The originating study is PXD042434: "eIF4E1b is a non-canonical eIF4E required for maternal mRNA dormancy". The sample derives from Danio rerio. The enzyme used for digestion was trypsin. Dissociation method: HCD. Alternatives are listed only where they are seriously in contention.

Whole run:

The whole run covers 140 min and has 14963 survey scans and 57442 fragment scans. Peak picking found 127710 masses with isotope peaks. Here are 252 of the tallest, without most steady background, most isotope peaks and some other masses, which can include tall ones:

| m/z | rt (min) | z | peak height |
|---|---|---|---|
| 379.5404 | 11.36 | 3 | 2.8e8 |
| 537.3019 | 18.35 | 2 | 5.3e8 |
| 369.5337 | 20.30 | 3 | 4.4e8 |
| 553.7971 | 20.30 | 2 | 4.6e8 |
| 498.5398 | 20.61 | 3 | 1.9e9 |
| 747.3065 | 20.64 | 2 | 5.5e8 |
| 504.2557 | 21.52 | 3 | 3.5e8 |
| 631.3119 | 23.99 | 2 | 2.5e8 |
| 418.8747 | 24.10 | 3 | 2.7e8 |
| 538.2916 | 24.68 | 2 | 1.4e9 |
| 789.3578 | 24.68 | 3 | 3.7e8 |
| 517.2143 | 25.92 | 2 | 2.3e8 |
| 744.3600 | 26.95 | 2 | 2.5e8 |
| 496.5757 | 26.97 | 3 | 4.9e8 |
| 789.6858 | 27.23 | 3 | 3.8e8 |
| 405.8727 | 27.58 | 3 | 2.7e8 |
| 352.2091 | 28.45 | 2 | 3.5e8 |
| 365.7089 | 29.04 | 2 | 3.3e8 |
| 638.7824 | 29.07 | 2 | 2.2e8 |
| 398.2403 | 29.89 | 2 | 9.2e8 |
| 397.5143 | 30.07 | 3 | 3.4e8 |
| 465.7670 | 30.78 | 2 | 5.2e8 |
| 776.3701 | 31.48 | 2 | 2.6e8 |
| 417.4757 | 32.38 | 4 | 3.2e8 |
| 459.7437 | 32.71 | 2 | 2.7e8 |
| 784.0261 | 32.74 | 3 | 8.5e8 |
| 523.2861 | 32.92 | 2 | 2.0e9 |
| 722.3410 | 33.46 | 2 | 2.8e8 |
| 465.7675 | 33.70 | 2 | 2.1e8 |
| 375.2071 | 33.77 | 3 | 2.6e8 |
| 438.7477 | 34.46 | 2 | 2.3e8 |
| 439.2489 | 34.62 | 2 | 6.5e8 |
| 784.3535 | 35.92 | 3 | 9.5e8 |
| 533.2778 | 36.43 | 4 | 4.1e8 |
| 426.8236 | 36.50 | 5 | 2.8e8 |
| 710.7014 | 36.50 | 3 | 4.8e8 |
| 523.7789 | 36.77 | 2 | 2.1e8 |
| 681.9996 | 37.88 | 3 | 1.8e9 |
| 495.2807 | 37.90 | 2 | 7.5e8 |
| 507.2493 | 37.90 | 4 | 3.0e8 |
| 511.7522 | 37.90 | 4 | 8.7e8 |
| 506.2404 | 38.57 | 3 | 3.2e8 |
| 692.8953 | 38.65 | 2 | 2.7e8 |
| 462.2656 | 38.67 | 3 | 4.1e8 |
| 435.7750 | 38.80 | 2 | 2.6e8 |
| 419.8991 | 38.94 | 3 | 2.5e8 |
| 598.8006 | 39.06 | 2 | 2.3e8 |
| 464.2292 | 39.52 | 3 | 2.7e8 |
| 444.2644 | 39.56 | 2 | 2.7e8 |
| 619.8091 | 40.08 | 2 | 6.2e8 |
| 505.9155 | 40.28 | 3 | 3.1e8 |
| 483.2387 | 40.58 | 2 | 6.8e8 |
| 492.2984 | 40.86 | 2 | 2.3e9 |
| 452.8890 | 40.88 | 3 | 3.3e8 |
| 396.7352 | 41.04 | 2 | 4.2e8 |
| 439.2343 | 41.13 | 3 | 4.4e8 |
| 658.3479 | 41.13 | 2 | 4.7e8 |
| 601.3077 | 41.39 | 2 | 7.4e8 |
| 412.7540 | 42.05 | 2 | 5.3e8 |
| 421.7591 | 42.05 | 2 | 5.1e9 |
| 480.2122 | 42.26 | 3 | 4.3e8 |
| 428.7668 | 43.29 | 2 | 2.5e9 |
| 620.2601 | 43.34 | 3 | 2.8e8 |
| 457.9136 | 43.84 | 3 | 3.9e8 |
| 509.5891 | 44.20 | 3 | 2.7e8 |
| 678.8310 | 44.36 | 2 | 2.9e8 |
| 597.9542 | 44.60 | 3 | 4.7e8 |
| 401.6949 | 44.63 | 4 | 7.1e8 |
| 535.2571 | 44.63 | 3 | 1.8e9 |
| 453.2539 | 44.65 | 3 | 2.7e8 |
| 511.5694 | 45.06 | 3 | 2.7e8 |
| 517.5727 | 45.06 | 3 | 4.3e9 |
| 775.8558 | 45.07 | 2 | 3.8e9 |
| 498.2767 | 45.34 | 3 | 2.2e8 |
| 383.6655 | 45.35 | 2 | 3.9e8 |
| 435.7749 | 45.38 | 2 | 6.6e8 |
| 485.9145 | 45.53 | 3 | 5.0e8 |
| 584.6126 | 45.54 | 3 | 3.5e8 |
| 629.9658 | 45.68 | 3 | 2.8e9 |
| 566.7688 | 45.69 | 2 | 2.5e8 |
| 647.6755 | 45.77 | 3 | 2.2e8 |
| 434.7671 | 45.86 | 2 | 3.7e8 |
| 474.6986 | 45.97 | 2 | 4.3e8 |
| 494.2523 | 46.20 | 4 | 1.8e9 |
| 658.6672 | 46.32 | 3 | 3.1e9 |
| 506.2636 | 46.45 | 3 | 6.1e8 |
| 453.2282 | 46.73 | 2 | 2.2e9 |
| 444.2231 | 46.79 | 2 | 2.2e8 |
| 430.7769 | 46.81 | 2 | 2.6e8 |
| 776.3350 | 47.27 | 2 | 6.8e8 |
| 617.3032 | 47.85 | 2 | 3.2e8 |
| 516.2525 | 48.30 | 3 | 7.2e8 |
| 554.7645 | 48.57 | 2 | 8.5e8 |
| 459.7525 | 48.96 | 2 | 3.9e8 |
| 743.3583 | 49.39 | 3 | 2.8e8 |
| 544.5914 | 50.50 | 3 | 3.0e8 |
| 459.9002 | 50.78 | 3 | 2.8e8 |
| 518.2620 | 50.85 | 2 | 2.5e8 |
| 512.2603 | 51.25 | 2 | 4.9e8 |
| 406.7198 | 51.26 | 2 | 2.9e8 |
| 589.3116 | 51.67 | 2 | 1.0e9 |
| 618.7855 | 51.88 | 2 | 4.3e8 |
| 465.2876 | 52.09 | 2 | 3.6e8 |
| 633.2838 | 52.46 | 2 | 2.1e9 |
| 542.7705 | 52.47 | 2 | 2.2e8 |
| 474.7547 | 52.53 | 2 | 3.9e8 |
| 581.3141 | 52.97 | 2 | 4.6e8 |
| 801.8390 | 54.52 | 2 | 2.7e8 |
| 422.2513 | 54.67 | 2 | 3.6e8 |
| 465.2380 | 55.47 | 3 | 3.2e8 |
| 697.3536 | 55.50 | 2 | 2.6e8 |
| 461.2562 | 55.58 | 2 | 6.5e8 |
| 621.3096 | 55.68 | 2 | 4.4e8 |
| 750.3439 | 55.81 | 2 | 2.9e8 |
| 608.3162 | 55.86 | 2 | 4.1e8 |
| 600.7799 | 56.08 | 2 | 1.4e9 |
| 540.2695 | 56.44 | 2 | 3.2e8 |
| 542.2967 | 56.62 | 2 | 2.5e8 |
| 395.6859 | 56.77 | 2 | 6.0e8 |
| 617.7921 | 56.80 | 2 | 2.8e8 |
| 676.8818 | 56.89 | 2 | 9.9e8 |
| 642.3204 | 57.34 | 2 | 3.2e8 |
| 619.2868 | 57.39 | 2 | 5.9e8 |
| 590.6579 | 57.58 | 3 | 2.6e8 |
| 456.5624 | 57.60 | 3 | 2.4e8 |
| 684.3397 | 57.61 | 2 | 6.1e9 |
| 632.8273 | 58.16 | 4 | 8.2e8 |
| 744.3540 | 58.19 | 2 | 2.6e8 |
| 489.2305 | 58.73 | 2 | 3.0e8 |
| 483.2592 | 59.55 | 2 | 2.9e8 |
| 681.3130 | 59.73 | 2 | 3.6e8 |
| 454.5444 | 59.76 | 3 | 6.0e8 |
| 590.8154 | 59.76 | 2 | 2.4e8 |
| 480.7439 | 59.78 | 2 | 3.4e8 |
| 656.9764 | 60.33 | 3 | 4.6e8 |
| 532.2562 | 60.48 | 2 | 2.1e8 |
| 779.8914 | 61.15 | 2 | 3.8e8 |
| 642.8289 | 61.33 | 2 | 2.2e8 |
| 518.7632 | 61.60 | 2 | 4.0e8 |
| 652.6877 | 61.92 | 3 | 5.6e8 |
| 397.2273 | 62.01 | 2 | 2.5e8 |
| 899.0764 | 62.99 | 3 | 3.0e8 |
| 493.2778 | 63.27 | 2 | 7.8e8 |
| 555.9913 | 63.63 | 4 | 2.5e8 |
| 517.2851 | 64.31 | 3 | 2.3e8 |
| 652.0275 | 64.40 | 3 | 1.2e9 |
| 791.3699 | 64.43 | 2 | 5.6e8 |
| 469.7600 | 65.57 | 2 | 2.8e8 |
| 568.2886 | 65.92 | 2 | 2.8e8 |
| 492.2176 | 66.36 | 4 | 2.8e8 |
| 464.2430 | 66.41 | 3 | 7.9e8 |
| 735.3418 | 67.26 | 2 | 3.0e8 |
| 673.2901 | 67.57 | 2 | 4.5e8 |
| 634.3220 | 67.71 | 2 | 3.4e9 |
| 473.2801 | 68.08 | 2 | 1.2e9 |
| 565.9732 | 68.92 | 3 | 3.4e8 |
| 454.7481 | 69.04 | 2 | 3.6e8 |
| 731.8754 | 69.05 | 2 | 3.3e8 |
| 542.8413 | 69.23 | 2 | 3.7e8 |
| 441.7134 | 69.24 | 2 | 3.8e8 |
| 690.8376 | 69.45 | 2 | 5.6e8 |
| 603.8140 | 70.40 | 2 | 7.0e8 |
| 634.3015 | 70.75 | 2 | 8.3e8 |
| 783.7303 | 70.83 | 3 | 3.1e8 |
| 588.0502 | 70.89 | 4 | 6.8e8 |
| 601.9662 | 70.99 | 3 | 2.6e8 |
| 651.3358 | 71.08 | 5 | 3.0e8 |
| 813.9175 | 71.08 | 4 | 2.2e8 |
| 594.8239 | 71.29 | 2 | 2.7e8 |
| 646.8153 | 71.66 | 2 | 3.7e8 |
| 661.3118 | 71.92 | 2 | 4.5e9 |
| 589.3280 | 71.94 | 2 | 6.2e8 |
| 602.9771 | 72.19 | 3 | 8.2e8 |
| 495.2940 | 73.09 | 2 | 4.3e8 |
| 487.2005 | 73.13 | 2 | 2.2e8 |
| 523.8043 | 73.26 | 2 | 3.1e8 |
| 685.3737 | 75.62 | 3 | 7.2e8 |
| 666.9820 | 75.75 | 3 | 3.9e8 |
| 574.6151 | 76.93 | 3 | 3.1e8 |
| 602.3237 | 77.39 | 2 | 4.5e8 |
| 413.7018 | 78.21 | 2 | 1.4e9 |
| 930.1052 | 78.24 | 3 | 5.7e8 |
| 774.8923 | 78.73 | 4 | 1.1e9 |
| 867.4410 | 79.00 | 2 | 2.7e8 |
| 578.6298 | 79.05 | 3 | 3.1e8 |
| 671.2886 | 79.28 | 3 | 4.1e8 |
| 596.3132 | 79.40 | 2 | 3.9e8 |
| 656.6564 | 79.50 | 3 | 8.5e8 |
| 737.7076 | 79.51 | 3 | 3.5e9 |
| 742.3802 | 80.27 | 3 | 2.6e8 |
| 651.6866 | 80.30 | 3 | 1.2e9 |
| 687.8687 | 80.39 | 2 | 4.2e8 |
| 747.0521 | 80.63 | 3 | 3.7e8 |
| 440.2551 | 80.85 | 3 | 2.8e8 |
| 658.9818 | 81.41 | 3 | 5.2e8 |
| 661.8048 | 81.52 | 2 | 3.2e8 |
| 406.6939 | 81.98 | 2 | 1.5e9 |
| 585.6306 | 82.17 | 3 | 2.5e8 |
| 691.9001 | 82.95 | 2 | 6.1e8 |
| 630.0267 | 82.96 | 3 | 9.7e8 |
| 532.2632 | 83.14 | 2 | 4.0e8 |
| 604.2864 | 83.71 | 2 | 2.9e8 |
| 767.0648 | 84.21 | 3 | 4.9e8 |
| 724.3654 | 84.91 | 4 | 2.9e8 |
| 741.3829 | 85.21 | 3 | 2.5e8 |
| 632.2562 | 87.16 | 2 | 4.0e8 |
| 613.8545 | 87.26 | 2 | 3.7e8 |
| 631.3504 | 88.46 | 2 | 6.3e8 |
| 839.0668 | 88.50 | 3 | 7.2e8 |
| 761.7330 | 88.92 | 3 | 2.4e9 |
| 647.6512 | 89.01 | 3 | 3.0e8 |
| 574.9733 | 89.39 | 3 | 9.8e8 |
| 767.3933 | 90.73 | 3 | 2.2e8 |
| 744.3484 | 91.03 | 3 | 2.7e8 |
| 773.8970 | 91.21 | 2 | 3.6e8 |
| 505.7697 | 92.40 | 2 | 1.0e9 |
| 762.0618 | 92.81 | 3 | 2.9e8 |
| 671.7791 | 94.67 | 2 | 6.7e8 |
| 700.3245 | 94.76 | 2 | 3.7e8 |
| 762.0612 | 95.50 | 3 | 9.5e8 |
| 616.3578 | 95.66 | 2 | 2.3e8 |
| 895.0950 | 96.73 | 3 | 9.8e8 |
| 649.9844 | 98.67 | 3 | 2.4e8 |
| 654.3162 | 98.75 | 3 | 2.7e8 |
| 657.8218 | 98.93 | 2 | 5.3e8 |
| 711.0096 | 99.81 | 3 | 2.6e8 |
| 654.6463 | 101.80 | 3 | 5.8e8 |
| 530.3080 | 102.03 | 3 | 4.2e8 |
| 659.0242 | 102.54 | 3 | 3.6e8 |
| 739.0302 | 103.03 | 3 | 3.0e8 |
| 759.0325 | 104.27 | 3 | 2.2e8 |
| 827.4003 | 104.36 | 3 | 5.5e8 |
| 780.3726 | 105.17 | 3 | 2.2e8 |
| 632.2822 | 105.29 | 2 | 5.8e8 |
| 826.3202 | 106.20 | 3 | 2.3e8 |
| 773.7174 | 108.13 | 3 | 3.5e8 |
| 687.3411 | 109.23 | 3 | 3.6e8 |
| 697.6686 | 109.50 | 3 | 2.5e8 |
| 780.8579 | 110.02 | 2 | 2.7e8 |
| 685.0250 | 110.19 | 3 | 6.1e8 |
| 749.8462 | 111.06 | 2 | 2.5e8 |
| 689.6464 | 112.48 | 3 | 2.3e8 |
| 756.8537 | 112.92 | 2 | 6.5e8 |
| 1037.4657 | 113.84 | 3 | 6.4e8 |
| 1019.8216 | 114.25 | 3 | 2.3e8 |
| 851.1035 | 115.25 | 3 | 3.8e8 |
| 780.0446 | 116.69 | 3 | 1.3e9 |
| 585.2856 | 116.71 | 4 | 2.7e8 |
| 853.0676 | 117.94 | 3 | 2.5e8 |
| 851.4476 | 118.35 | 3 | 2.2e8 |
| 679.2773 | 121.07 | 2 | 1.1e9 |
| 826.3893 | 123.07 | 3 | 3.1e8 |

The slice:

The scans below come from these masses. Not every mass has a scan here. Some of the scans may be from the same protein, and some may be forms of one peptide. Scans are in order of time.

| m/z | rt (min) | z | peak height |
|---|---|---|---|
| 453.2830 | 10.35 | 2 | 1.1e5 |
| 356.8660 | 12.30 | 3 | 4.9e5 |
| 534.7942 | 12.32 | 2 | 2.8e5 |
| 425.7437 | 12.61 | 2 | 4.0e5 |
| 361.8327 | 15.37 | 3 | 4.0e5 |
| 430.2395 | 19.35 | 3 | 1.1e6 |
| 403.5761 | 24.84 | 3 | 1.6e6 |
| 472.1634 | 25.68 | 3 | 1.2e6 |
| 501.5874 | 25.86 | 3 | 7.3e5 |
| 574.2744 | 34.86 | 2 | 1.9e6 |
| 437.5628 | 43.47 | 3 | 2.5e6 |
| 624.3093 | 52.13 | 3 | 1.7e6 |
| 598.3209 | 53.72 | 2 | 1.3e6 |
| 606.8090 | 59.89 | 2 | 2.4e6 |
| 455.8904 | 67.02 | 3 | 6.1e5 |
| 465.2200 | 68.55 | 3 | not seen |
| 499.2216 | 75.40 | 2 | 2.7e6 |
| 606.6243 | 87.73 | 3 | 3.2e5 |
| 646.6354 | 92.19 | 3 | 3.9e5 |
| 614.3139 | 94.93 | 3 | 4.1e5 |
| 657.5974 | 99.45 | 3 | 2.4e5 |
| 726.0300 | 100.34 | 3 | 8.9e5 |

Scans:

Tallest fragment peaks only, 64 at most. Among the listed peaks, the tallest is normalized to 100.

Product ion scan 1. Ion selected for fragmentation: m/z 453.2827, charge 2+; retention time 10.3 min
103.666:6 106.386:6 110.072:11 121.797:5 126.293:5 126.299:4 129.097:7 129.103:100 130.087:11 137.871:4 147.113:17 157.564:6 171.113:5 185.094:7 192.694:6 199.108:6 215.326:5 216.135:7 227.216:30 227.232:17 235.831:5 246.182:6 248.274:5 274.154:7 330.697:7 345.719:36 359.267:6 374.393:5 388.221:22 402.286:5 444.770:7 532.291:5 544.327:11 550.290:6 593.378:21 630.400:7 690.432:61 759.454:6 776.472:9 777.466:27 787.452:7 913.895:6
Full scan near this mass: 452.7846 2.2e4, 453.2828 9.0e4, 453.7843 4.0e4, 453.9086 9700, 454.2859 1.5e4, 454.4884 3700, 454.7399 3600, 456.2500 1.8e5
Leading candidate: KSPPHLVK
Posterior probability: 0.99
Other candidates: nothing close
Identified fragments: {"147.11": "y1", "246.18": "y2", "359.27": "y3", "593.38": "y5", "690.43": "y6", "345.72": "y6++", "777.47": "y7", "216.14": "b2", "274.15": "b5++", "330.70": "b6++", "759.45": "b7", "129.10": "y1-H2O", "130.09": "y1-NH3", "199.11": "b2-NH3", "444.77": "prec-NH3++", "185.09": "int. SP", "544.33": "int. PPHLV", "110.07": "H immonium"}

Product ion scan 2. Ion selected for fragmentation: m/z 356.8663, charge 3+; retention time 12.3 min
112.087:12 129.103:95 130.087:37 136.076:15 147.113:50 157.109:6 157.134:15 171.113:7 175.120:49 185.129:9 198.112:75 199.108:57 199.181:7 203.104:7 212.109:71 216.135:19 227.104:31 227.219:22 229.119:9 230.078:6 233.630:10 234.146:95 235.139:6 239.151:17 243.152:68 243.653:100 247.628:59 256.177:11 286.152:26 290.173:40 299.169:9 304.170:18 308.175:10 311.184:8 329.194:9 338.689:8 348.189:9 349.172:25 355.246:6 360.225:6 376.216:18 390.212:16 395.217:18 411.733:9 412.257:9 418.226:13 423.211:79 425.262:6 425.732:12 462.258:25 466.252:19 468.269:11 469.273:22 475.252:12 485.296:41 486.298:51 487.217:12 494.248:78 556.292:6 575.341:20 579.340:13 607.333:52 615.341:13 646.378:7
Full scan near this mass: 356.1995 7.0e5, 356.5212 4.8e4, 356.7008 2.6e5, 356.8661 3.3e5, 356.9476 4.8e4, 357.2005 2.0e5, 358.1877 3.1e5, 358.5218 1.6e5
Leading candidate: REHALIDSK
Posterior probability: 0.99
Other candidates: nothing close
Identified fragments: {"147.11": "y1", "234.15": "y2", "349.17": "y3", "462.26": "y4", "575.34": "y5", "646.38": "y6", "286.15": "b2", "423.21": "b3", "212.11": "b3++", "494.25": "b4", "247.63": "b4++", "607.33": "b5", "304.17": "b5++", "418.23": "b7++", "129.10": "y1-H2O", "130.09": "y1-NH3", "216.14": "y2-H2O", "203.10": "b3-H2O++", "395.22": "a3", "466.25": "a4", "579.34": "a5", "157.13": "int. AL-CO", "185.13": "int. AL", "229.12": "int. ID", "112.09": "R-NH3 immonium"}

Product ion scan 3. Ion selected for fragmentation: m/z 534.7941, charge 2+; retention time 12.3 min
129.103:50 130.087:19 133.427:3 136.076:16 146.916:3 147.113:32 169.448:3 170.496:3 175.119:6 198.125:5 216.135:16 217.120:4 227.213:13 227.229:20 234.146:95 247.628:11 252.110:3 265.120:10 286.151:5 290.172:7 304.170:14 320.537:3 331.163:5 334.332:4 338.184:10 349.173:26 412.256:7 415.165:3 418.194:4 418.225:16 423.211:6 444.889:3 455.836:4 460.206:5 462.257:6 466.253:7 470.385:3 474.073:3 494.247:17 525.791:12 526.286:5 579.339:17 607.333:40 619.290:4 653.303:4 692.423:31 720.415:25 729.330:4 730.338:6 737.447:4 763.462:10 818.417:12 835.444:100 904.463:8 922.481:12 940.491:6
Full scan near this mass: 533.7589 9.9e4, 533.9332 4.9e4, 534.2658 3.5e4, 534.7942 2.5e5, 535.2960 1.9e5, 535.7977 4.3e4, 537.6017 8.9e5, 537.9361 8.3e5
The same neutral mass as scan 2, in a different charge state and at about the same time. The peaks in common include that scan's b4++, b5, b5++, b7++, y1, y2, y3 and y4.
Leading candidate: REHALIDSK
Posterior probability: 0.99
Other candidates: nothing close
Identified fragments: {"147.11": "y1", "234.15": "y2", "349.17": "y3", "462.26": "y4", "286.15": "b2", "423.21": "b3", "494.25": "b4", "247.63": "b4++", "607.33": "b5", "304.17": "b5++", "720.42": "b6", "835.44": "b7", "418.23": "b7++", "922.48": "b8", "129.10": "y1-H2O", "130.09": "y1-NH3", "216.14": "y2-H2O", "217.12": "y2-NH3", "331.16": "y3-H2O", "818.42": "b7-NH3", "904.46": "b8-H2O", "466.25": "a4", "579.34": "a5", "692.42": "a6", "525.79": "prec-H2O++", "526.29": "prec-NH3++"}

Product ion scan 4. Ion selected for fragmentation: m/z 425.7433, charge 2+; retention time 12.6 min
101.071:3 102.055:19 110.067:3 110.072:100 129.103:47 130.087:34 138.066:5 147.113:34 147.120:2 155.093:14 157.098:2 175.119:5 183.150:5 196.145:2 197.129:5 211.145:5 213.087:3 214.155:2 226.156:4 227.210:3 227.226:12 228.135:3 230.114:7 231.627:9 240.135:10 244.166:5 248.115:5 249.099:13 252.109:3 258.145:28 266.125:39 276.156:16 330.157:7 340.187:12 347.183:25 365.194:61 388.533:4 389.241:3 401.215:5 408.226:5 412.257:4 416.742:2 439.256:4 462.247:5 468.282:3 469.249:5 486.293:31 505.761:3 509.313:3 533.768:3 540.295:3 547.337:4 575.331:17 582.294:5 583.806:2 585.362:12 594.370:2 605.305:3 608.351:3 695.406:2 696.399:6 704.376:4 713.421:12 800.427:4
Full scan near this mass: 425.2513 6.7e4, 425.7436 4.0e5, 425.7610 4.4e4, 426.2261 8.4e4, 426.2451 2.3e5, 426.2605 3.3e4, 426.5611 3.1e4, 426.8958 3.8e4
Leading candidate: HQVPIEK
Posterior probability: 0.99
Other candidates: nothing close
Identified fragments: {"147.11": "y1", "276.16": "y2", "389.24": "y3", "486.29": "y4", "585.36": "y5", "713.42": "y6", "266.13": "b2", "365.19": "b3", "462.25": "b4", "231.63": "b4++", "575.33": "b5", "704.38": "b6", "129.10": "y1-H2O", "130.09": "y1-NH3", "258.15": "y2-H2O", "468.28": "y4-H2O", "695.41": "y6-H2O", "696.40": "y6-NH3", "248.12": "b2-H2O", "249.10": "b2-NH3", "347.18": "b3-H2O", "547.34": "a5", "416.74": "prec-H2O++", "183.15": "int. PI-CO", "197.13": "int. VP", "211.15": "int. PI", "228.14": "int. QV", "340.19": "int. PIE", "439.26": "int. VPIE", "101.07": "Q immonium", "102.06": "E immonium", "110.07": "H immonium"}

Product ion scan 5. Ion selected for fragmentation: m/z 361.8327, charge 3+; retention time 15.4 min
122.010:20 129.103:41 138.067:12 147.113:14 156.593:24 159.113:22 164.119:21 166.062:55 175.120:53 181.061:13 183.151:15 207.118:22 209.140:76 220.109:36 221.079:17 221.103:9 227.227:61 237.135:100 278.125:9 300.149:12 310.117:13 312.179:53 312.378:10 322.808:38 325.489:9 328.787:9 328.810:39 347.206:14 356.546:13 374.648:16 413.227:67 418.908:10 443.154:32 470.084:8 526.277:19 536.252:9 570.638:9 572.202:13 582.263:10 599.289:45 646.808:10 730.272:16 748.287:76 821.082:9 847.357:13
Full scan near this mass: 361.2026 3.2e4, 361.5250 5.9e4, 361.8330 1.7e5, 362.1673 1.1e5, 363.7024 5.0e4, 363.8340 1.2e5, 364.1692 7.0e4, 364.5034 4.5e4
Leading candidate: VHVC[+45.9877]GETHR
Posterior probability: 0.90
Other candidates: nothing close
Identified fragments: {"175.12": "y1", "312.18": "y2", "156.59": "y2++", "413.23": "y3", "207.12": "y3++", "599.29": "y5", "300.15": "y5++", "748.29": "y6", "374.65": "y6++", "847.36": "y7", "328.81": "y8+++", "237.14": "b2", "582.26": "y5-NH3", "730.27": "y6-H2O", "209.14": "a2", "443.15": "int. HVC[+45.9877]G"}

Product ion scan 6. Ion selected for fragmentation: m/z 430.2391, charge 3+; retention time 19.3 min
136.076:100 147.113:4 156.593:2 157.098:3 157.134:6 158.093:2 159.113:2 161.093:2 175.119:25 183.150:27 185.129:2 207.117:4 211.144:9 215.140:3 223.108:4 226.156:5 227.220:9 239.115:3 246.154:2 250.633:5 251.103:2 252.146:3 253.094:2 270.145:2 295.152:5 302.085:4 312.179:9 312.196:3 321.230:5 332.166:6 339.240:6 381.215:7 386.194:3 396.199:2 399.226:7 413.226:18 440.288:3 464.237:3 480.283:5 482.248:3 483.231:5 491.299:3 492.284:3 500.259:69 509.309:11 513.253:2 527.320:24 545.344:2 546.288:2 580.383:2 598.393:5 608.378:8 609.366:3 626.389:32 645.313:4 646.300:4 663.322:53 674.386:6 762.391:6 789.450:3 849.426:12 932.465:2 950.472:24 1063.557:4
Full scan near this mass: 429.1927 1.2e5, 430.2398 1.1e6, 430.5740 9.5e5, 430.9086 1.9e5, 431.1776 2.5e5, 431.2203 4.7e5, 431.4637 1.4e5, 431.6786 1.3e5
Leading candidate: KPITSVYSTHR
Posterior probability: 0.99
Other candidates: nothing close
Identified fragments: {"175.12": "y1", "312.18": "y2", "156.59": "y2++", "413.23": "y3", "207.12": "y3++", "500.26": "y4", "250.63": "y4++", "663.32": "y5", "332.17": "y5++", "762.39": "y6", "849.43": "y7", "950.47": "y8", "1063.56": "y9", "226.16": "b2", "339.24": "b3", "440.29": "b4", "527.32": "b5", "626.39": "b6", "789.45": "b7", "158.09": "y1-NH3", "295.15": "y2-NH3", "396.20": "y3-NH3", "482.25": "y4-H2O", "483.23": "y4-NH3", "645.31": "y5-H2O", "646.30": "y5-NH3", "932.47": "y8-H2O", "321.23": "b3-H2O", "509.31": "b5-H2O", "608.38": "b6-H2O", "609.37": "b6-NH3", "598.39": "a6", "183.15": "int. PI-CO", "211.14": "int. PI", "215.14": "int. IT", "223.11": "int. YS-CO", "239.12": "int. TH", "251.10": "int. YS", "399.23": "int. PITS", "136.08": "Y immonium"}

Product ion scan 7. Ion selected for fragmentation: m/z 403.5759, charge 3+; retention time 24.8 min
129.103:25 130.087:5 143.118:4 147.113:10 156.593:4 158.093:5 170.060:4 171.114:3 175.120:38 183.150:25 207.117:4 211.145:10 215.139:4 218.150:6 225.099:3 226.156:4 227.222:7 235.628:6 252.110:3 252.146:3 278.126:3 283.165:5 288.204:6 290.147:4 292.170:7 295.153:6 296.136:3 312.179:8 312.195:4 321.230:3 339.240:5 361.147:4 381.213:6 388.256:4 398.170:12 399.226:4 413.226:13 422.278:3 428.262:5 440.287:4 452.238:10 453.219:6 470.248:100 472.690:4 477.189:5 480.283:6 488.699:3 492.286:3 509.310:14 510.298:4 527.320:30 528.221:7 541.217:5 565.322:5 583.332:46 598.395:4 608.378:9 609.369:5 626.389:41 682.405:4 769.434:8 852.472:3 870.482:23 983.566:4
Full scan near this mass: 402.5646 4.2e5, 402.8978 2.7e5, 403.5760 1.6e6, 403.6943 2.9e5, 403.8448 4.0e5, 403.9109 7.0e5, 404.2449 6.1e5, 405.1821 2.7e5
Leading candidate: KPITSVLGTHR
Posterior probability: 0.99
Other candidates: nothing close
Identified fragments: {"175.12": "y1", "312.18": "y2", "156.59": "y2++", "413.23": "y3", "207.12": "y3++", "470.25": "y4", "235.63": "y4++", "583.33": "y5", "292.17": "y5++", "682.41": "y6", "769.43": "y7", "870.48": "y8", "983.57": "y9", "492.29": "y9++", "226.16": "b2", "339.24": "b3", "440.29": "b4", "527.32": "b5", "626.39": "b6", "158.09": "y1-NH3", "295.15": "y2-NH3", "452.24": "y4-H2O", "453.22": "y4-NH3", "565.32": "y5-H2O", "283.17": "y5-H2O++", "852.47": "y8-H2O", "321.23": "b3-H2O", "422.28": "b4-H2O", "509.31": "b5-H2O", "510.30": "b5-NH3", "608.38": "b6-H2O", "598.40": "a6", "143.12": "int. LG-CO", "171.11": "int. LG", "183.15": "int. PI-CO", "211.15": "int. PI", "215.14": "int. IT", "278.13": "int. GTH-H2O", "296.14": "int. GTH", "312.20": "int. PIT", "399.23": "int. PITS"}

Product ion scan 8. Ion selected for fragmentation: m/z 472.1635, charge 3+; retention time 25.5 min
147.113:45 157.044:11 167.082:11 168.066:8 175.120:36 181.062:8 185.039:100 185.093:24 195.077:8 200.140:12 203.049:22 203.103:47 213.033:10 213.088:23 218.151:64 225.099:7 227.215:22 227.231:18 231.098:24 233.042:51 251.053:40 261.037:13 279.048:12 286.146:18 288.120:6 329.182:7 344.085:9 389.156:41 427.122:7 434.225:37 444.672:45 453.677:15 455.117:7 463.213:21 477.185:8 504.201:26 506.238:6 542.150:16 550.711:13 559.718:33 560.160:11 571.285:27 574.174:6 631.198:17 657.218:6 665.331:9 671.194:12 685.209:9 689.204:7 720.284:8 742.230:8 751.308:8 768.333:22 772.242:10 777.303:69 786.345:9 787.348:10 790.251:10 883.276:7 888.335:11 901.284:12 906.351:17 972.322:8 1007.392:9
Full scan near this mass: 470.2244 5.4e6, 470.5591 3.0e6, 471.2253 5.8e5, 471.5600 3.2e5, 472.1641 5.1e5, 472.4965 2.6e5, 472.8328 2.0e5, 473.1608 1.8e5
Leading candidate: EC[+45.9877]ETEGC[+45.9877]HSEAK
Posterior probability: 0.90
Other candidates: nothing close
Identified fragments: {"147.11": "y1", "218.15": "y2", "434.23": "y4", "571.29": "y5", "286.15": "y5++", "720.28": "y6", "777.30": "y7", "389.16": "y7++", "906.35": "y8", "453.68": "y8++", "1007.39": "y9", "504.20": "y9++", "279.05": "b2", "200.14": "y2-H2O", "329.18": "y3-H2O", "888.34": "y8-H2O", "444.67": "y8-H2O++", "559.72": "y10-H2O++", "261.04": "b2-H2O", "251.05": "a2", "203.10": "int. ET-CO", "213.09": "int. ET-H2O", "225.10": "int. HS", "231.10": "int. ET", "288.12": "int. TEG", "344.09": "int. GC[+45.9877]H"}

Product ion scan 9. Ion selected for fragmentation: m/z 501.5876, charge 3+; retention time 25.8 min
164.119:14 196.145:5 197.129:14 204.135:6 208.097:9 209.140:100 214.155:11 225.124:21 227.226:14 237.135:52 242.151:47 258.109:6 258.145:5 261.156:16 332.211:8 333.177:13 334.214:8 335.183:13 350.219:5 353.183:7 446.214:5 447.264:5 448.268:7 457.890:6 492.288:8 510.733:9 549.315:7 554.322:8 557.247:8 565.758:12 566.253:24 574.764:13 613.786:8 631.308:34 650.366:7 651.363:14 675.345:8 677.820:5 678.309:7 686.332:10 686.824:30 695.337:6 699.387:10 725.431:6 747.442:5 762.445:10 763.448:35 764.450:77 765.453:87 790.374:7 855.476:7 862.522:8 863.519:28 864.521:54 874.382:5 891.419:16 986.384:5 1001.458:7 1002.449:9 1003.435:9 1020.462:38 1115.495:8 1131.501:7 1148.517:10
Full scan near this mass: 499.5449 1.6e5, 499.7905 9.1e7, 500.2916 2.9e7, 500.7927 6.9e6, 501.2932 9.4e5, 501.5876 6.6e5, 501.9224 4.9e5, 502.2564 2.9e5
Leading candidate: LQLQETDREENK
Posterior probability: 0.99
Other candidates: nothing close
Identified fragments: {"261.16": "y2", "675.35": "y5", "790.37": "y6", "891.42": "y7", "446.21": "y7++", "1020.46": "y8", "510.73": "y8++", "1148.52": "y9", "574.76": "y9++", "631.31": "y10++", "695.34": "y11++", "242.15": "b2", "1002.45": "y8-H2O", "1003.44": "y8-NH3", "1131.50": "y9-NH3", "565.76": "y9-H2O++", "566.25": "y9-NH3++", "686.33": "y11-H2O++", "686.82": "y11-NH3++", "225.12": "b2-NH3", "214.16": "a2"}

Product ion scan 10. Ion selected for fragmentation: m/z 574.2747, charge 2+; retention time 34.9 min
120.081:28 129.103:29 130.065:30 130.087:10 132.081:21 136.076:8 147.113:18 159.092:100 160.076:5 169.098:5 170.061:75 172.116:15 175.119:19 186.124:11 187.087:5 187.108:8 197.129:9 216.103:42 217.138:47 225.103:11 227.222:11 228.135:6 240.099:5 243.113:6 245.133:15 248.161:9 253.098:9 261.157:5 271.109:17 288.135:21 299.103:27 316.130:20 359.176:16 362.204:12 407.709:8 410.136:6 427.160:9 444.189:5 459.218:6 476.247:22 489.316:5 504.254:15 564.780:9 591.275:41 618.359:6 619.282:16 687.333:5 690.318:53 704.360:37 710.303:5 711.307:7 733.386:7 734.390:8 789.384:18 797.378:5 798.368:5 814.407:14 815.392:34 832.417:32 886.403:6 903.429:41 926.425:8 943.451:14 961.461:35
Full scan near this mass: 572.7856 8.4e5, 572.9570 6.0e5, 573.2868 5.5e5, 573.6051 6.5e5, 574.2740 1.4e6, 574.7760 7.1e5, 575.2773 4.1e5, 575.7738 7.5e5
Leading candidate: WEQIDNNTK
Posterior probability: 0.99
Other candidates: nothing close
Identified fragments: {"147.11": "y1", "248.16": "y2", "362.20": "y3", "476.25": "y4", "591.28": "y5", "704.36": "y6", "832.42": "y7", "961.46": "y8", "316.13": "b2", "444.19": "b3", "129.10": "y1-H2O", "130.09": "y1-NH3", "459.22": "y4-NH3", "687.33": "y6-NH3", "814.41": "y7-H2O", "815.39": "y7-NH3", "407.71": "y7-H2O++", "943.45": "y8-H2O", "427.16": "b3-NH3", "288.14": "a2", "159.09": "W immonium"}

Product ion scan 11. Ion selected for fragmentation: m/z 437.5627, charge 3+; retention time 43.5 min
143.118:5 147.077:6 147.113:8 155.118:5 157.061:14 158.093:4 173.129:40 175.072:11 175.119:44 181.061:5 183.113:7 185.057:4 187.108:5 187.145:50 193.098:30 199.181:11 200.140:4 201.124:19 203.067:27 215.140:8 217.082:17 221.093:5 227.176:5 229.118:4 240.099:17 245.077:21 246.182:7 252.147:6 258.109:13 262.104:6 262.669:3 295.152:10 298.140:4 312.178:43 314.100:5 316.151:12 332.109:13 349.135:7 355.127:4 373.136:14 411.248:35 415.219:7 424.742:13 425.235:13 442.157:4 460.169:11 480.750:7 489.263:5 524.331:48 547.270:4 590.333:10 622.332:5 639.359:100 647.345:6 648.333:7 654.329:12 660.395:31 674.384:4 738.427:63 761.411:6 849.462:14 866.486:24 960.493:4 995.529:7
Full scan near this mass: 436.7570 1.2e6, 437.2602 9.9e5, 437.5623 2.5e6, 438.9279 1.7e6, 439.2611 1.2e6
Leading candidate: LSDEQVDLVHR
Posterior probability: 0.99
Other candidates: nothing close
Identified fragments: {"175.12": "y1", "312.18": "y2", "411.25": "y3", "524.33": "y4", "262.67": "y4++", "639.36": "y5", "738.43": "y6", "866.49": "y7", "995.53": "y8", "201.12": "b2", "316.15": "b3", "158.09": "y1-NH3", "295.15": "y2-NH3", "622.33": "y5-NH3", "849.46": "y7-NH3", "424.74": "y7-H2O++", "425.24": "y7-NH3++", "489.26": "y8-H2O++", "547.27": "y9-NH3++", "183.11": "b2-H2O", "298.14": "b3-H2O", "173.13": "a2", "175.07": "int. SD-CO", "185.06": "int. SD-H2O", "203.07": "int. SD", "217.08": "int. DE-CO", "229.12": "int. DL", "240.10": "int. EQ-H2O", "245.08": "int. DE", "258.11": "int. EQ", "314.10": "int. SDE-H2O", "332.11": "int. SDE", "355.13": "int. DEQ-H2O", "373.14": "int. DEQ", "460.17": "int. SDEQ"}

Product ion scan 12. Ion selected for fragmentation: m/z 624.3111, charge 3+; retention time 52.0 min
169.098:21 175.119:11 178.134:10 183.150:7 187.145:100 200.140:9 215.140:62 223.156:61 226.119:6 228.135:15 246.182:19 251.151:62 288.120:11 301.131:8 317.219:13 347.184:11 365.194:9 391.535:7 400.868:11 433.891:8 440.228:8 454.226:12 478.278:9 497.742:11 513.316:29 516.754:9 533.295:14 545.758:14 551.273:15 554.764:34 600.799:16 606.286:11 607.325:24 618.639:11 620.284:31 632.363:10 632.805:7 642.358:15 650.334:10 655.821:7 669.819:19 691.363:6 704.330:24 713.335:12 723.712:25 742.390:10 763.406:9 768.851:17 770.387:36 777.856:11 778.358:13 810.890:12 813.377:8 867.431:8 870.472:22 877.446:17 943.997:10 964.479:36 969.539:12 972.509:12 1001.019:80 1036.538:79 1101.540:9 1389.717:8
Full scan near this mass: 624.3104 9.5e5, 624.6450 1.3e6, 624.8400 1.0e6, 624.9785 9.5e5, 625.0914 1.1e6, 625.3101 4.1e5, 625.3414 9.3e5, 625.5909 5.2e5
Leading candidate: HLNLEYHSNMVSEAVK
Posterior probability: 0.99
Other candidates: nothing close
Identified fragments: {"246.18": "y2", "317.22": "y3", "533.30": "y5", "632.36": "y6", "763.41": "y7", "877.45": "y8", "964.48": "y9", "1101.54": "y10", "551.27": "y10++", "632.81": "y11++", "810.89": "y14++", "867.43": "y15++", "251.15": "b2", "365.19": "b3", "478.28": "b4", "607.33": "b5", "770.39": "b6", "454.23": "b7++", "497.74": "b8++", "554.76": "b9++", "620.28": "b10++", "669.82": "b11++", "713.34": "b12++", "777.86": "b13++", "813.38": "b14++", "347.18": "b3-H2O", "545.76": "b9-H2O++", "704.33": "b12-H2O++", "768.85": "b13-H2O++", "223.16": "a2", "742.39": "a6", "618.64": "prec-NH3+++", "200.14": "int. LN-CO", "228.14": "int. LN", "288.12": "int. SEA", "301.13": "int. YH", "778.36": "b13++ iso1"}
Likely interfering peptide: TILPAGGGGQVRPGHEVVEEPIQR [z=4] - y1 175.12, b2 215.14, y4 513.32, y5 642.36, y7 870.47, y8 969.54, y12 1389.72

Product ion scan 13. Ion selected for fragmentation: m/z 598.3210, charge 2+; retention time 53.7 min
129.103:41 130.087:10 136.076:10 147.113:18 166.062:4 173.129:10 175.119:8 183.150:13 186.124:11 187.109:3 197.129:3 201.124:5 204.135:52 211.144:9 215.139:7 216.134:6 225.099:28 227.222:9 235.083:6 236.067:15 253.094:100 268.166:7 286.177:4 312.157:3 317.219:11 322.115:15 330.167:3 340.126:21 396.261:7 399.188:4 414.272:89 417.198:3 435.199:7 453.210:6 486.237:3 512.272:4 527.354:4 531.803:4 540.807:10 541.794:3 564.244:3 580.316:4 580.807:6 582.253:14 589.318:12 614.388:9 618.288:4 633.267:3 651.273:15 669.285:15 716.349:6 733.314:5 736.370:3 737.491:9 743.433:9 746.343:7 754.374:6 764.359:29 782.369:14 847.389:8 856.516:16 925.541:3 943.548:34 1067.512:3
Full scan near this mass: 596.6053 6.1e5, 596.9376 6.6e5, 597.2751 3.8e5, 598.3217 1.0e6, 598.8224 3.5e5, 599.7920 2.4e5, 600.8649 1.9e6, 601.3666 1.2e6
Leading candidate: DHSLESLPLGK
Posterior probability: 0.99
Other candidates: nothing close
Identified fragments: {"147.11": "y1", "204.14": "y2", "317.22": "y3", "414.27": "y4", "527.35": "y5", "614.39": "y6", "743.43": "y7", "856.52": "y8", "943.55": "y9", "540.81": "y10++", "253.09": "b2", "340.13": "b3", "453.21": "b4", "582.25": "b5", "669.29": "b6", "782.37": "b7", "129.10": "y1-H2O", "130.09": "y1-NH3", "186.12": "y2-H2O", "187.11": "y2-NH3", "396.26": "y4-H2O", "925.54": "y9-H2O", "531.80": "y10-H2O++", "235.08": "b2-H2O", "322.12": "b3-H2O", "435.20": "b4-H2O", "564.24": "b5-H2O", "651.27": "b6-H2O", "764.36": "b7-H2O", "225.10": "a2", "754.37": "a7", "589.32": "prec-H2O++", "173.13": "int. SL-CO", "183.15": "int. LP-CO", "201.12": "int. SL", "211.14": "int. LP", "268.17": "int. PLG", "312.16": "int. SLE-H2O", "330.17": "int. SLE", "417.20": "int. SLES"}

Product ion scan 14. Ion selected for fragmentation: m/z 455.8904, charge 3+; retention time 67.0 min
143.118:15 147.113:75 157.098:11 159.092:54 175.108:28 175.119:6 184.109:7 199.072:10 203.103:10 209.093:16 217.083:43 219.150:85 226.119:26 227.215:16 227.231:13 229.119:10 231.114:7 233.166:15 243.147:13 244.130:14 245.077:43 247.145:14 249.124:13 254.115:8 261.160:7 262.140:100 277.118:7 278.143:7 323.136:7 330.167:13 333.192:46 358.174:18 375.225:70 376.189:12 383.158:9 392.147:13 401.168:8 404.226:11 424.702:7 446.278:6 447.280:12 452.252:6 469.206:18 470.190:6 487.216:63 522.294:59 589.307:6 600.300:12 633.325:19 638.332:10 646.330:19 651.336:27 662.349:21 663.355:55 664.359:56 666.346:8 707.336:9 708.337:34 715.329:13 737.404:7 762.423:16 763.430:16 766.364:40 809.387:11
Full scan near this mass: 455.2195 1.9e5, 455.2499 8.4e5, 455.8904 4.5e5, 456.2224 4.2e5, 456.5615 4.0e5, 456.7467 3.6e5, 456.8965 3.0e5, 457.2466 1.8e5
Leading candidate: NKDELDEFLDK
Posterior probability: 0.99
Other candidates: nothing close
Identified fragments: {"147.11": "y1", "262.14": "y2", "375.23": "y3", "522.29": "y4", "651.34": "y5", "766.36": "y6", "243.15": "b2", "358.17": "b3", "487.22": "b4", "600.30": "b5", "715.33": "b6", "244.13": "y2-H2O", "633.33": "y5-H2O", "226.12": "b2-NH3", "469.21": "b4-H2O", "470.19": "b4-NH3", "217.08": "int. DE-CO", "229.12": "int. LD", "233.17": "int. FL-CO", "245.08": "int. DE", "249.12": "int. EF-CO", "261.16": "int. FL", "277.12": "int. EF", "376.19": "int. FLD", "392.15": "int. DEF"}

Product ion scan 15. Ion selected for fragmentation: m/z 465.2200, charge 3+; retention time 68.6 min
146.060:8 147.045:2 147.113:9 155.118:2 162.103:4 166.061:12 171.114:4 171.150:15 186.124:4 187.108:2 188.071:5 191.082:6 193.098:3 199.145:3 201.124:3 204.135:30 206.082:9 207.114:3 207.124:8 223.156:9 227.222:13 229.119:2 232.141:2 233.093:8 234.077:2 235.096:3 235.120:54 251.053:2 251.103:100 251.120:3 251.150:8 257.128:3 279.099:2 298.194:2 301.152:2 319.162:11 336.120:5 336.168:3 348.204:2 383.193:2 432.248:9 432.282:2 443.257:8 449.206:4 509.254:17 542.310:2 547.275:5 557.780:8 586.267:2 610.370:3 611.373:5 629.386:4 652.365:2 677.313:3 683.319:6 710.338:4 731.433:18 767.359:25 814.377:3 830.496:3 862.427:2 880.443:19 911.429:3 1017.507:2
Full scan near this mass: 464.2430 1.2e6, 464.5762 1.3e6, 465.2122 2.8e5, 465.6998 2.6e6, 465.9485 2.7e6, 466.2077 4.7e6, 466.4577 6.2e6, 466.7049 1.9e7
Leading candidate: DYPHIGYDLDGK at M+1
Posterior probability: 0.99
Other candidates: nothing close
Identified fragments: {"147.11": "y1", "204.14": "y2", "319.16": "y3", "432.25": "y4", "547.28": "y5", "710.34": "y6", "767.36": "y7", "880.44": "y8", "1017.51": "y9", "509.25": "y9++", "557.78": "y10++", "279.10": "b2", "683.32": "b6", "186.12": "y2-H2O", "187.11": "y2-NH3", "301.15": "y3-H2O", "862.43": "y8-H2O", "251.10": "a2", "171.11": "int. IG", "201.12": "int. DL-CO", "207.12": "int. PH-CO", "223.16": "int. HI-CO", "229.12": "int. DL", "235.12": "int. PH", "251.15": "int. HI", "336.12": "int. GYD", "348.20": "int. PHI", "449.21": "int. IGYD"}

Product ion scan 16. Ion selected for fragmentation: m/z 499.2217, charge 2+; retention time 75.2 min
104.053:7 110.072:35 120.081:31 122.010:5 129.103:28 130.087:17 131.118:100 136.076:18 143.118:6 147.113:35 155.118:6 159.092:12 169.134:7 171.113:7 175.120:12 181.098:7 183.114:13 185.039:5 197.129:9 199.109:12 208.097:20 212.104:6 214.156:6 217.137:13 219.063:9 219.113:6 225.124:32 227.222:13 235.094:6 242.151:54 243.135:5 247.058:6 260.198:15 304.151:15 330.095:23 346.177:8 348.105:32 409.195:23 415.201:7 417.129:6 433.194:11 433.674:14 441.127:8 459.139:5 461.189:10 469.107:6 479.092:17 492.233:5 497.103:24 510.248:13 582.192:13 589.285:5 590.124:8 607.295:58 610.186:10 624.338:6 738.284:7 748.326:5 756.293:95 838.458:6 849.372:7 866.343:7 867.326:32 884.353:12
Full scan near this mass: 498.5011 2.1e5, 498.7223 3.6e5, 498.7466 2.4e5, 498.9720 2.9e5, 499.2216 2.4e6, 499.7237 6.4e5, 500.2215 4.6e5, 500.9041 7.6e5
Leading candidate: LQC[+45.9877]PTC[+45.9877]IK
Posterior probability: 0.90
Other candidates: nothing close
Identified fragments: {"147.11": "y1", "260.20": "y2", "409.20": "y3", "510.25": "y4", "607.30": "y5", "304.15": "y5++", "756.29": "y6", "884.35": "y7", "242.15": "b2", "129.10": "y1-H2O", "130.09": "y1-NH3", "492.23": "y4-H2O", "589.29": "y5-H2O", "738.28": "y6-H2O", "866.34": "y7-H2O", "867.33": "y7-NH3", "433.67": "y7-H2O++", "225.12": "b2-NH3", "214.16": "a2", "171.11": "int. PT-CO", "181.10": "int. PT-H2O", "199.11": "int. PT", "219.06": "int. C[+45.9877]P-CO", "247.06": "int. C[+45.9877]P", "330.10": "int. C[+45.9877]PT-H2O", "348.11": "int. C[+45.9877]PT", "461.19": "int. PTC[+45.9877]I", "497.10": "int. C[+45.9877]PTC[+45.9877]"}

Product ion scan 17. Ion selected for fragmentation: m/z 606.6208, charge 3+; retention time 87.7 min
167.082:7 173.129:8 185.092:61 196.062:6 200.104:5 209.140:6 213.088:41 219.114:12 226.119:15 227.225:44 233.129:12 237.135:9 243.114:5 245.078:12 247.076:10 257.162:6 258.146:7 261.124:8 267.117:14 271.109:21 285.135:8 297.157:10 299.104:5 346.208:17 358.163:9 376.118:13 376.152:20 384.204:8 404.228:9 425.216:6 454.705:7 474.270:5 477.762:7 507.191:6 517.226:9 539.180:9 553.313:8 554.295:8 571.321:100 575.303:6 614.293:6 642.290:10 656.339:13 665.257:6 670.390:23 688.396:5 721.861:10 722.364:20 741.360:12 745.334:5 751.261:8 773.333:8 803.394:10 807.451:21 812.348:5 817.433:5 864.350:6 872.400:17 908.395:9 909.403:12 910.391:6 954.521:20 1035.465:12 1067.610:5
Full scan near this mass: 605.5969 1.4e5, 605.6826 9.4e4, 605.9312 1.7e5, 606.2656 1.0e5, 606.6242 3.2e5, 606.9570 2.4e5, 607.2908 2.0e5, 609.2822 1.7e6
Leading candidate: DPYMDEIFHVPQAQK
Posterior probability: 0.99
Other candidates: nothing close
Identified fragments: {"346.21": "y3", "474.27": "y4", "571.32": "y5", "670.39": "y6", "807.45": "y7", "404.23": "y7++", "954.52": "y8", "477.76": "y8++", "1067.61": "y9", "656.34": "y11++", "721.86": "y12++", "803.39": "y13++", "213.09": "b2", "376.15": "b3", "507.19": "b4", "751.26": "b6", "864.35": "b7", "257.16": "y2-H2O", "258.15": "y2-NH3", "554.30": "y5-NH3", "185.09": "a2", "200.10": "int. QA", "209.14": "int. HV-CO", "226.12": "int. PQ", "233.13": "int. PY-CO", "237.14": "int. HV", "245.08": "int. DE", "247.08": "int. MD", "261.12": "int. PY", "285.14": "int. FH", "297.16": "int. PQA", "358.16": "int. DEI", "376.12": "int. MDE", "384.20": "int. FHV", "425.22": "int. PQAQ", "539.18": "int. YMDE"}

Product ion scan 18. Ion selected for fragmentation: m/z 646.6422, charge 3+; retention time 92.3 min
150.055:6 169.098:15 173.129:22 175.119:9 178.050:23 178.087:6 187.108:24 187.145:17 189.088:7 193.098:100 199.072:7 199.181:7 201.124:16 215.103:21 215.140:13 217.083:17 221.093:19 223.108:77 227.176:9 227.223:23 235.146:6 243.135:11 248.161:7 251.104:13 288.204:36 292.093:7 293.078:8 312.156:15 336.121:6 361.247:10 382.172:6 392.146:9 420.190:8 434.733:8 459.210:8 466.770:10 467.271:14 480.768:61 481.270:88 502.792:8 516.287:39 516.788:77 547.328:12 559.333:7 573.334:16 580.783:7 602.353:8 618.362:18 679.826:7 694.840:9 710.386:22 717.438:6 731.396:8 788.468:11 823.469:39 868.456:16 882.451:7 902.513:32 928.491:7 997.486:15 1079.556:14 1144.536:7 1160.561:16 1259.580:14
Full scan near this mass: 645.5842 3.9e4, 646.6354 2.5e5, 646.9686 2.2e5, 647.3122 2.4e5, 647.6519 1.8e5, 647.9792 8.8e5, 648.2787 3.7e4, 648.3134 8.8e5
Leading candidate: GYDTLEVYEHELENVK
Posterior probability: 0.99
Other candidates: nothing close
Identified fragments: {"602.35": "y5", "731.40": "y6", "868.46": "y7", "434.73": "y7++", "1160.56": "y9", "580.78": "y9++", "694.84": "y11++", "221.09": "b2", "336.12": "b3", "193.10": "a2"}

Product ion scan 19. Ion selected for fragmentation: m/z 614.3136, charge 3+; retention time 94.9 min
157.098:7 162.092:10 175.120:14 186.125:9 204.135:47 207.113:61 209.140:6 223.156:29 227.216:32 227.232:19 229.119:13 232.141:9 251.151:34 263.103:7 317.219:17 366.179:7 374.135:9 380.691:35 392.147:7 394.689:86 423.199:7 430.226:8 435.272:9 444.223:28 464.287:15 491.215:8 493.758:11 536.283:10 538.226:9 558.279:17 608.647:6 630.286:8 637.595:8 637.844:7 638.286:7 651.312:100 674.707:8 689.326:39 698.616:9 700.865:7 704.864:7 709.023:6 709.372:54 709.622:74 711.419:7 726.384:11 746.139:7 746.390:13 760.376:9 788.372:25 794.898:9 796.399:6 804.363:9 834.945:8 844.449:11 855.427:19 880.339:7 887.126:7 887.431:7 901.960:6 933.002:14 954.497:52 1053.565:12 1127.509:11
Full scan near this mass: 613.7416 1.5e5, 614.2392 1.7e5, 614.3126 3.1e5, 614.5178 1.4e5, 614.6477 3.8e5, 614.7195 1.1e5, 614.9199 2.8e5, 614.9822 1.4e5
Leading candidate: HLDGLDHVVEFDFLGK
Posterior probability: 0.99
Other candidates: nothing close
Identified fragments: {"204.14": "y2", "317.22": "y3", "464.29": "y4", "726.38": "y6", "855.43": "y7", "954.50": "y8", "1053.57": "y9", "251.15": "b2", "366.18": "b3", "423.20": "b4", "536.28": "b5", "651.31": "b6", "788.37": "b7", "394.69": "b7++", "887.43": "b8", "444.22": "b8++", "493.76": "b9++", "558.28": "b10++", "689.33": "b12++", "186.13": "y2-H2O", "700.87": "y12-H2O++", "223.16": "a2", "760.38": "a7", "229.12": "int. LD", "263.10": "int. FD", "374.14": "int. EFD-H2O", "392.15": "int. EFD", "491.22": "int. VEFD"}

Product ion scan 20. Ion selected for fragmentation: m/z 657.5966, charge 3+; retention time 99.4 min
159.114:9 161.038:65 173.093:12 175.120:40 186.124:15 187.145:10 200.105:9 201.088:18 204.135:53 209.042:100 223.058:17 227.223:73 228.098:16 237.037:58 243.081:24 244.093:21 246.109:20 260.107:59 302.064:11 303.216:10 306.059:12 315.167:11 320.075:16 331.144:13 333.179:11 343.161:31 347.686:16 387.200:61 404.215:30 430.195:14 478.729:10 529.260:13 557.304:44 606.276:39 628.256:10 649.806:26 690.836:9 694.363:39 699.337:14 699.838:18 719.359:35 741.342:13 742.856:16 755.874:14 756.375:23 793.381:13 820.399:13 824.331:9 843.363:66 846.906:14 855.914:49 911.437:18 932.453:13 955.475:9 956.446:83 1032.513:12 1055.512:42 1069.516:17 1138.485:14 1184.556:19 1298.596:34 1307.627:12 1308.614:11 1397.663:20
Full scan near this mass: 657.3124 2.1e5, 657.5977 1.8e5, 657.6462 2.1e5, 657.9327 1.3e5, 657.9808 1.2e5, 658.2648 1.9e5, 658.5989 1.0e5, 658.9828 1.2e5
Leading candidate: SC[+45.9877]C[+45.9877]TSVNEVIC[+45.9877]HGIPDR
Posterior probability: 0.90
Other candidates: nothing close
Identified fragments: {"175.12": "y1", "387.20": "y3", "557.30": "y5", "694.36": "y6", "347.69": "y6++", "843.36": "y7", "956.45": "y8", "478.73": "y8++", "1055.51": "y9", "1184.56": "y10", "1298.60": "y11", "649.81": "y11++", "1397.66": "y12", "699.34": "y12++", "742.86": "y13++", "793.38": "y14++", "237.04": "b2", "209.04": "a2", "244.09": "int. NE", "343.16": "int. VNE", "430.20": "int. SVNE", "699.84": "y12++ iso1"}

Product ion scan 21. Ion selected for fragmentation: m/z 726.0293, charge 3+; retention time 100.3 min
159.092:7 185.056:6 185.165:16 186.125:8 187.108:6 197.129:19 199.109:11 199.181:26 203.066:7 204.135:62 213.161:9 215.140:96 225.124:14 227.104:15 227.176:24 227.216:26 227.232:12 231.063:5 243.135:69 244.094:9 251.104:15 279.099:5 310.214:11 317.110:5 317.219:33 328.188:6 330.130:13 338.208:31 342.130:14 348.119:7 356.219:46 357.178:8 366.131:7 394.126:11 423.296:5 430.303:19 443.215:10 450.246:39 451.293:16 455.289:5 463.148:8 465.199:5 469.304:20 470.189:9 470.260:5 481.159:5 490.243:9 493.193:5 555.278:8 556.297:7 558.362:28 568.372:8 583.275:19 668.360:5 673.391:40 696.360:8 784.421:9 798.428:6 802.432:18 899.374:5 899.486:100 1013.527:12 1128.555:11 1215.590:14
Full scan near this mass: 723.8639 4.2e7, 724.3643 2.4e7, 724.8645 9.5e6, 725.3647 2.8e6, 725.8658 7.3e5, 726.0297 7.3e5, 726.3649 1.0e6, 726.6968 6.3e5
Leading candidate: EIILVDDYSDNPEDGALLGK
Posterior probability: 0.99
Other candidates: nothing close
Identified fragments: {"204.14": "y2", "317.22": "y3", "430.30": "y4", "558.36": "y6", "673.39": "y7", "802.43": "y8", "899.49": "y9", "450.25": "y9++", "1013.53": "y10", "1128.56": "y11", "1215.59": "y12", "243.14": "b2", "356.22": "b3", "469.30": "b4", "568.37": "b5", "798.43": "b7", "186.13": "y2-H2O", "187.11": "y2-NH3", "784.42": "y8-H2O", "225.12": "b2-H2O", "338.21": "b3-H2O", "451.29": "b4-H2O", "215.14": "a2", "185.06": "int. SD-H2O", "185.17": "int. LV-CO", "199.11": "int. PE-CO", "199.18": "int. II-CO", "203.07": "int. SD", "213.16": "int. LV", "227.10": "int. PE", "227.18": "int. II", "231.06": "int. DD", "244.09": "int. DGA", "251.10": "int. YS", "279.10": "int. DY", "317.11": "int. SDN", "328.19": "int. LVD", "330.13": "int. VDD", "342.13": "int. PED", "348.12": "int. DYS-H2O", "357.18": "int. DGAL", "366.13": "int. DYS", "394.13": "int. DDY", "443.22": "int. LVDD", "470.19": "int. PEDGA", "481.16": "int. DDYS", "493.19": "int. VDDY", "583.28": "int. PEDGAL"}

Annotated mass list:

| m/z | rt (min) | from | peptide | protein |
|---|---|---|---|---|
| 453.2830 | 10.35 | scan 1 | KSPPHLVK | galnt2 |
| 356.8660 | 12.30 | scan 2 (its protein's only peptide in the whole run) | REHALIDSK | sirt2 (rests on one peptide) |
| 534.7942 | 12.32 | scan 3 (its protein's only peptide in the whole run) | REHALIDSK | sirt2 (rests on one peptide) |
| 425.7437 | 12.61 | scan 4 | HQVPIEK | top1mt |
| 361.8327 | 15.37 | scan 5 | VHVC[+45.9877]GETHR | myof |
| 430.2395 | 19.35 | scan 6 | KPITSVYSTHR | Uncharacterized protein (A0A8M6Z1D5) |
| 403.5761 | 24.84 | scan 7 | KPITSVLGTHR | Uncharacterized protein (A0A8M6Z1D5) |
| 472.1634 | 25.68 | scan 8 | EC[+45.9877]ETEGC[+45.9877]HSEAK | metap1 |
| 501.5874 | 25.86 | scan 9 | LQLQETDREENK | top1mt |
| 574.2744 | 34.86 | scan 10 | WEQIDNNTK | galnt2 |
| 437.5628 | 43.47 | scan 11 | LSDEQVDLVHR | bop1 |
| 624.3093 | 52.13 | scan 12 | HLNLEYHSNMVSEAVK | idh3b |
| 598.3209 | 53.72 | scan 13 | DHSLESLPLGK | galnt2 |
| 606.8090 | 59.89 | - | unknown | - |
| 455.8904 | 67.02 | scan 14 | NKDELDEFLDK | bop1 |
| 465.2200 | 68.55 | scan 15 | DYPHIGYDLDGK at M+1 | bop1 |
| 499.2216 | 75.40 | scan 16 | LQC[+45.9877]PTC[+45.9877]IK | metap1 |
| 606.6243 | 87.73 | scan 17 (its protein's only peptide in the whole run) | DPYMDEIFHVPQAQK | alg10 (rests on one peptide) |
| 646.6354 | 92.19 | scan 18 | GYDTLEVYEHELENVK | myof |
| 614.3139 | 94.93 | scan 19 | HLDGLDHVVEFDFLGK | top1mt |
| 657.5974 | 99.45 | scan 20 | SC[+45.9877]C[+45.9877]TSVNEVIC[+45.9877]HGIPDR | metap1 |
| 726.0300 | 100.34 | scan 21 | EIILVDDYSDNPEDGALLGK | galnt2 |

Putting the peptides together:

- Scans 1, 10, 13 and 21: 4 peptides of Polypeptide N-acetylgalactosaminyltransferase (galnt2, A0A8M3B826). These scans cover residues 53-63, 150-177 and 516-524 of its 565 residues.
- Scans 4, 9 and 19: 3 peptides of DNA topoisomerase I, mitochondrial isoform X1 (top1mt, A0AC58IQ20). These scans cover residues 594-609, 778-789 and 813-819 of its 842 residues.
- Scans 5 and 18: 2 peptides of Myoferlin isoform X1 (myof, A0AB32U070). These scans cover residues 213-221 and 1453-1468 of its 2040 residues.
- Scans 6 and 7: 2 peptides of Uncharacterized protein (LOC108191474, A0A8M6Z1D5). These scans cover residues 511-521 and 799-809 of its 1660 residues.
- Scans 8, 16 and 20: 3 peptides of Methionine aminopeptidase 1 (metap1, Q4QRK0). These scans cover residues 8-27 and 191-207 of its 386 residues.
- Scans 11, 14 and 15: 3 peptides of Ribosome biogenesis protein bop1 (bop1, A0JMQ0). These scans cover residues 176-187, 195-205 and 226-236 of its 777 residues.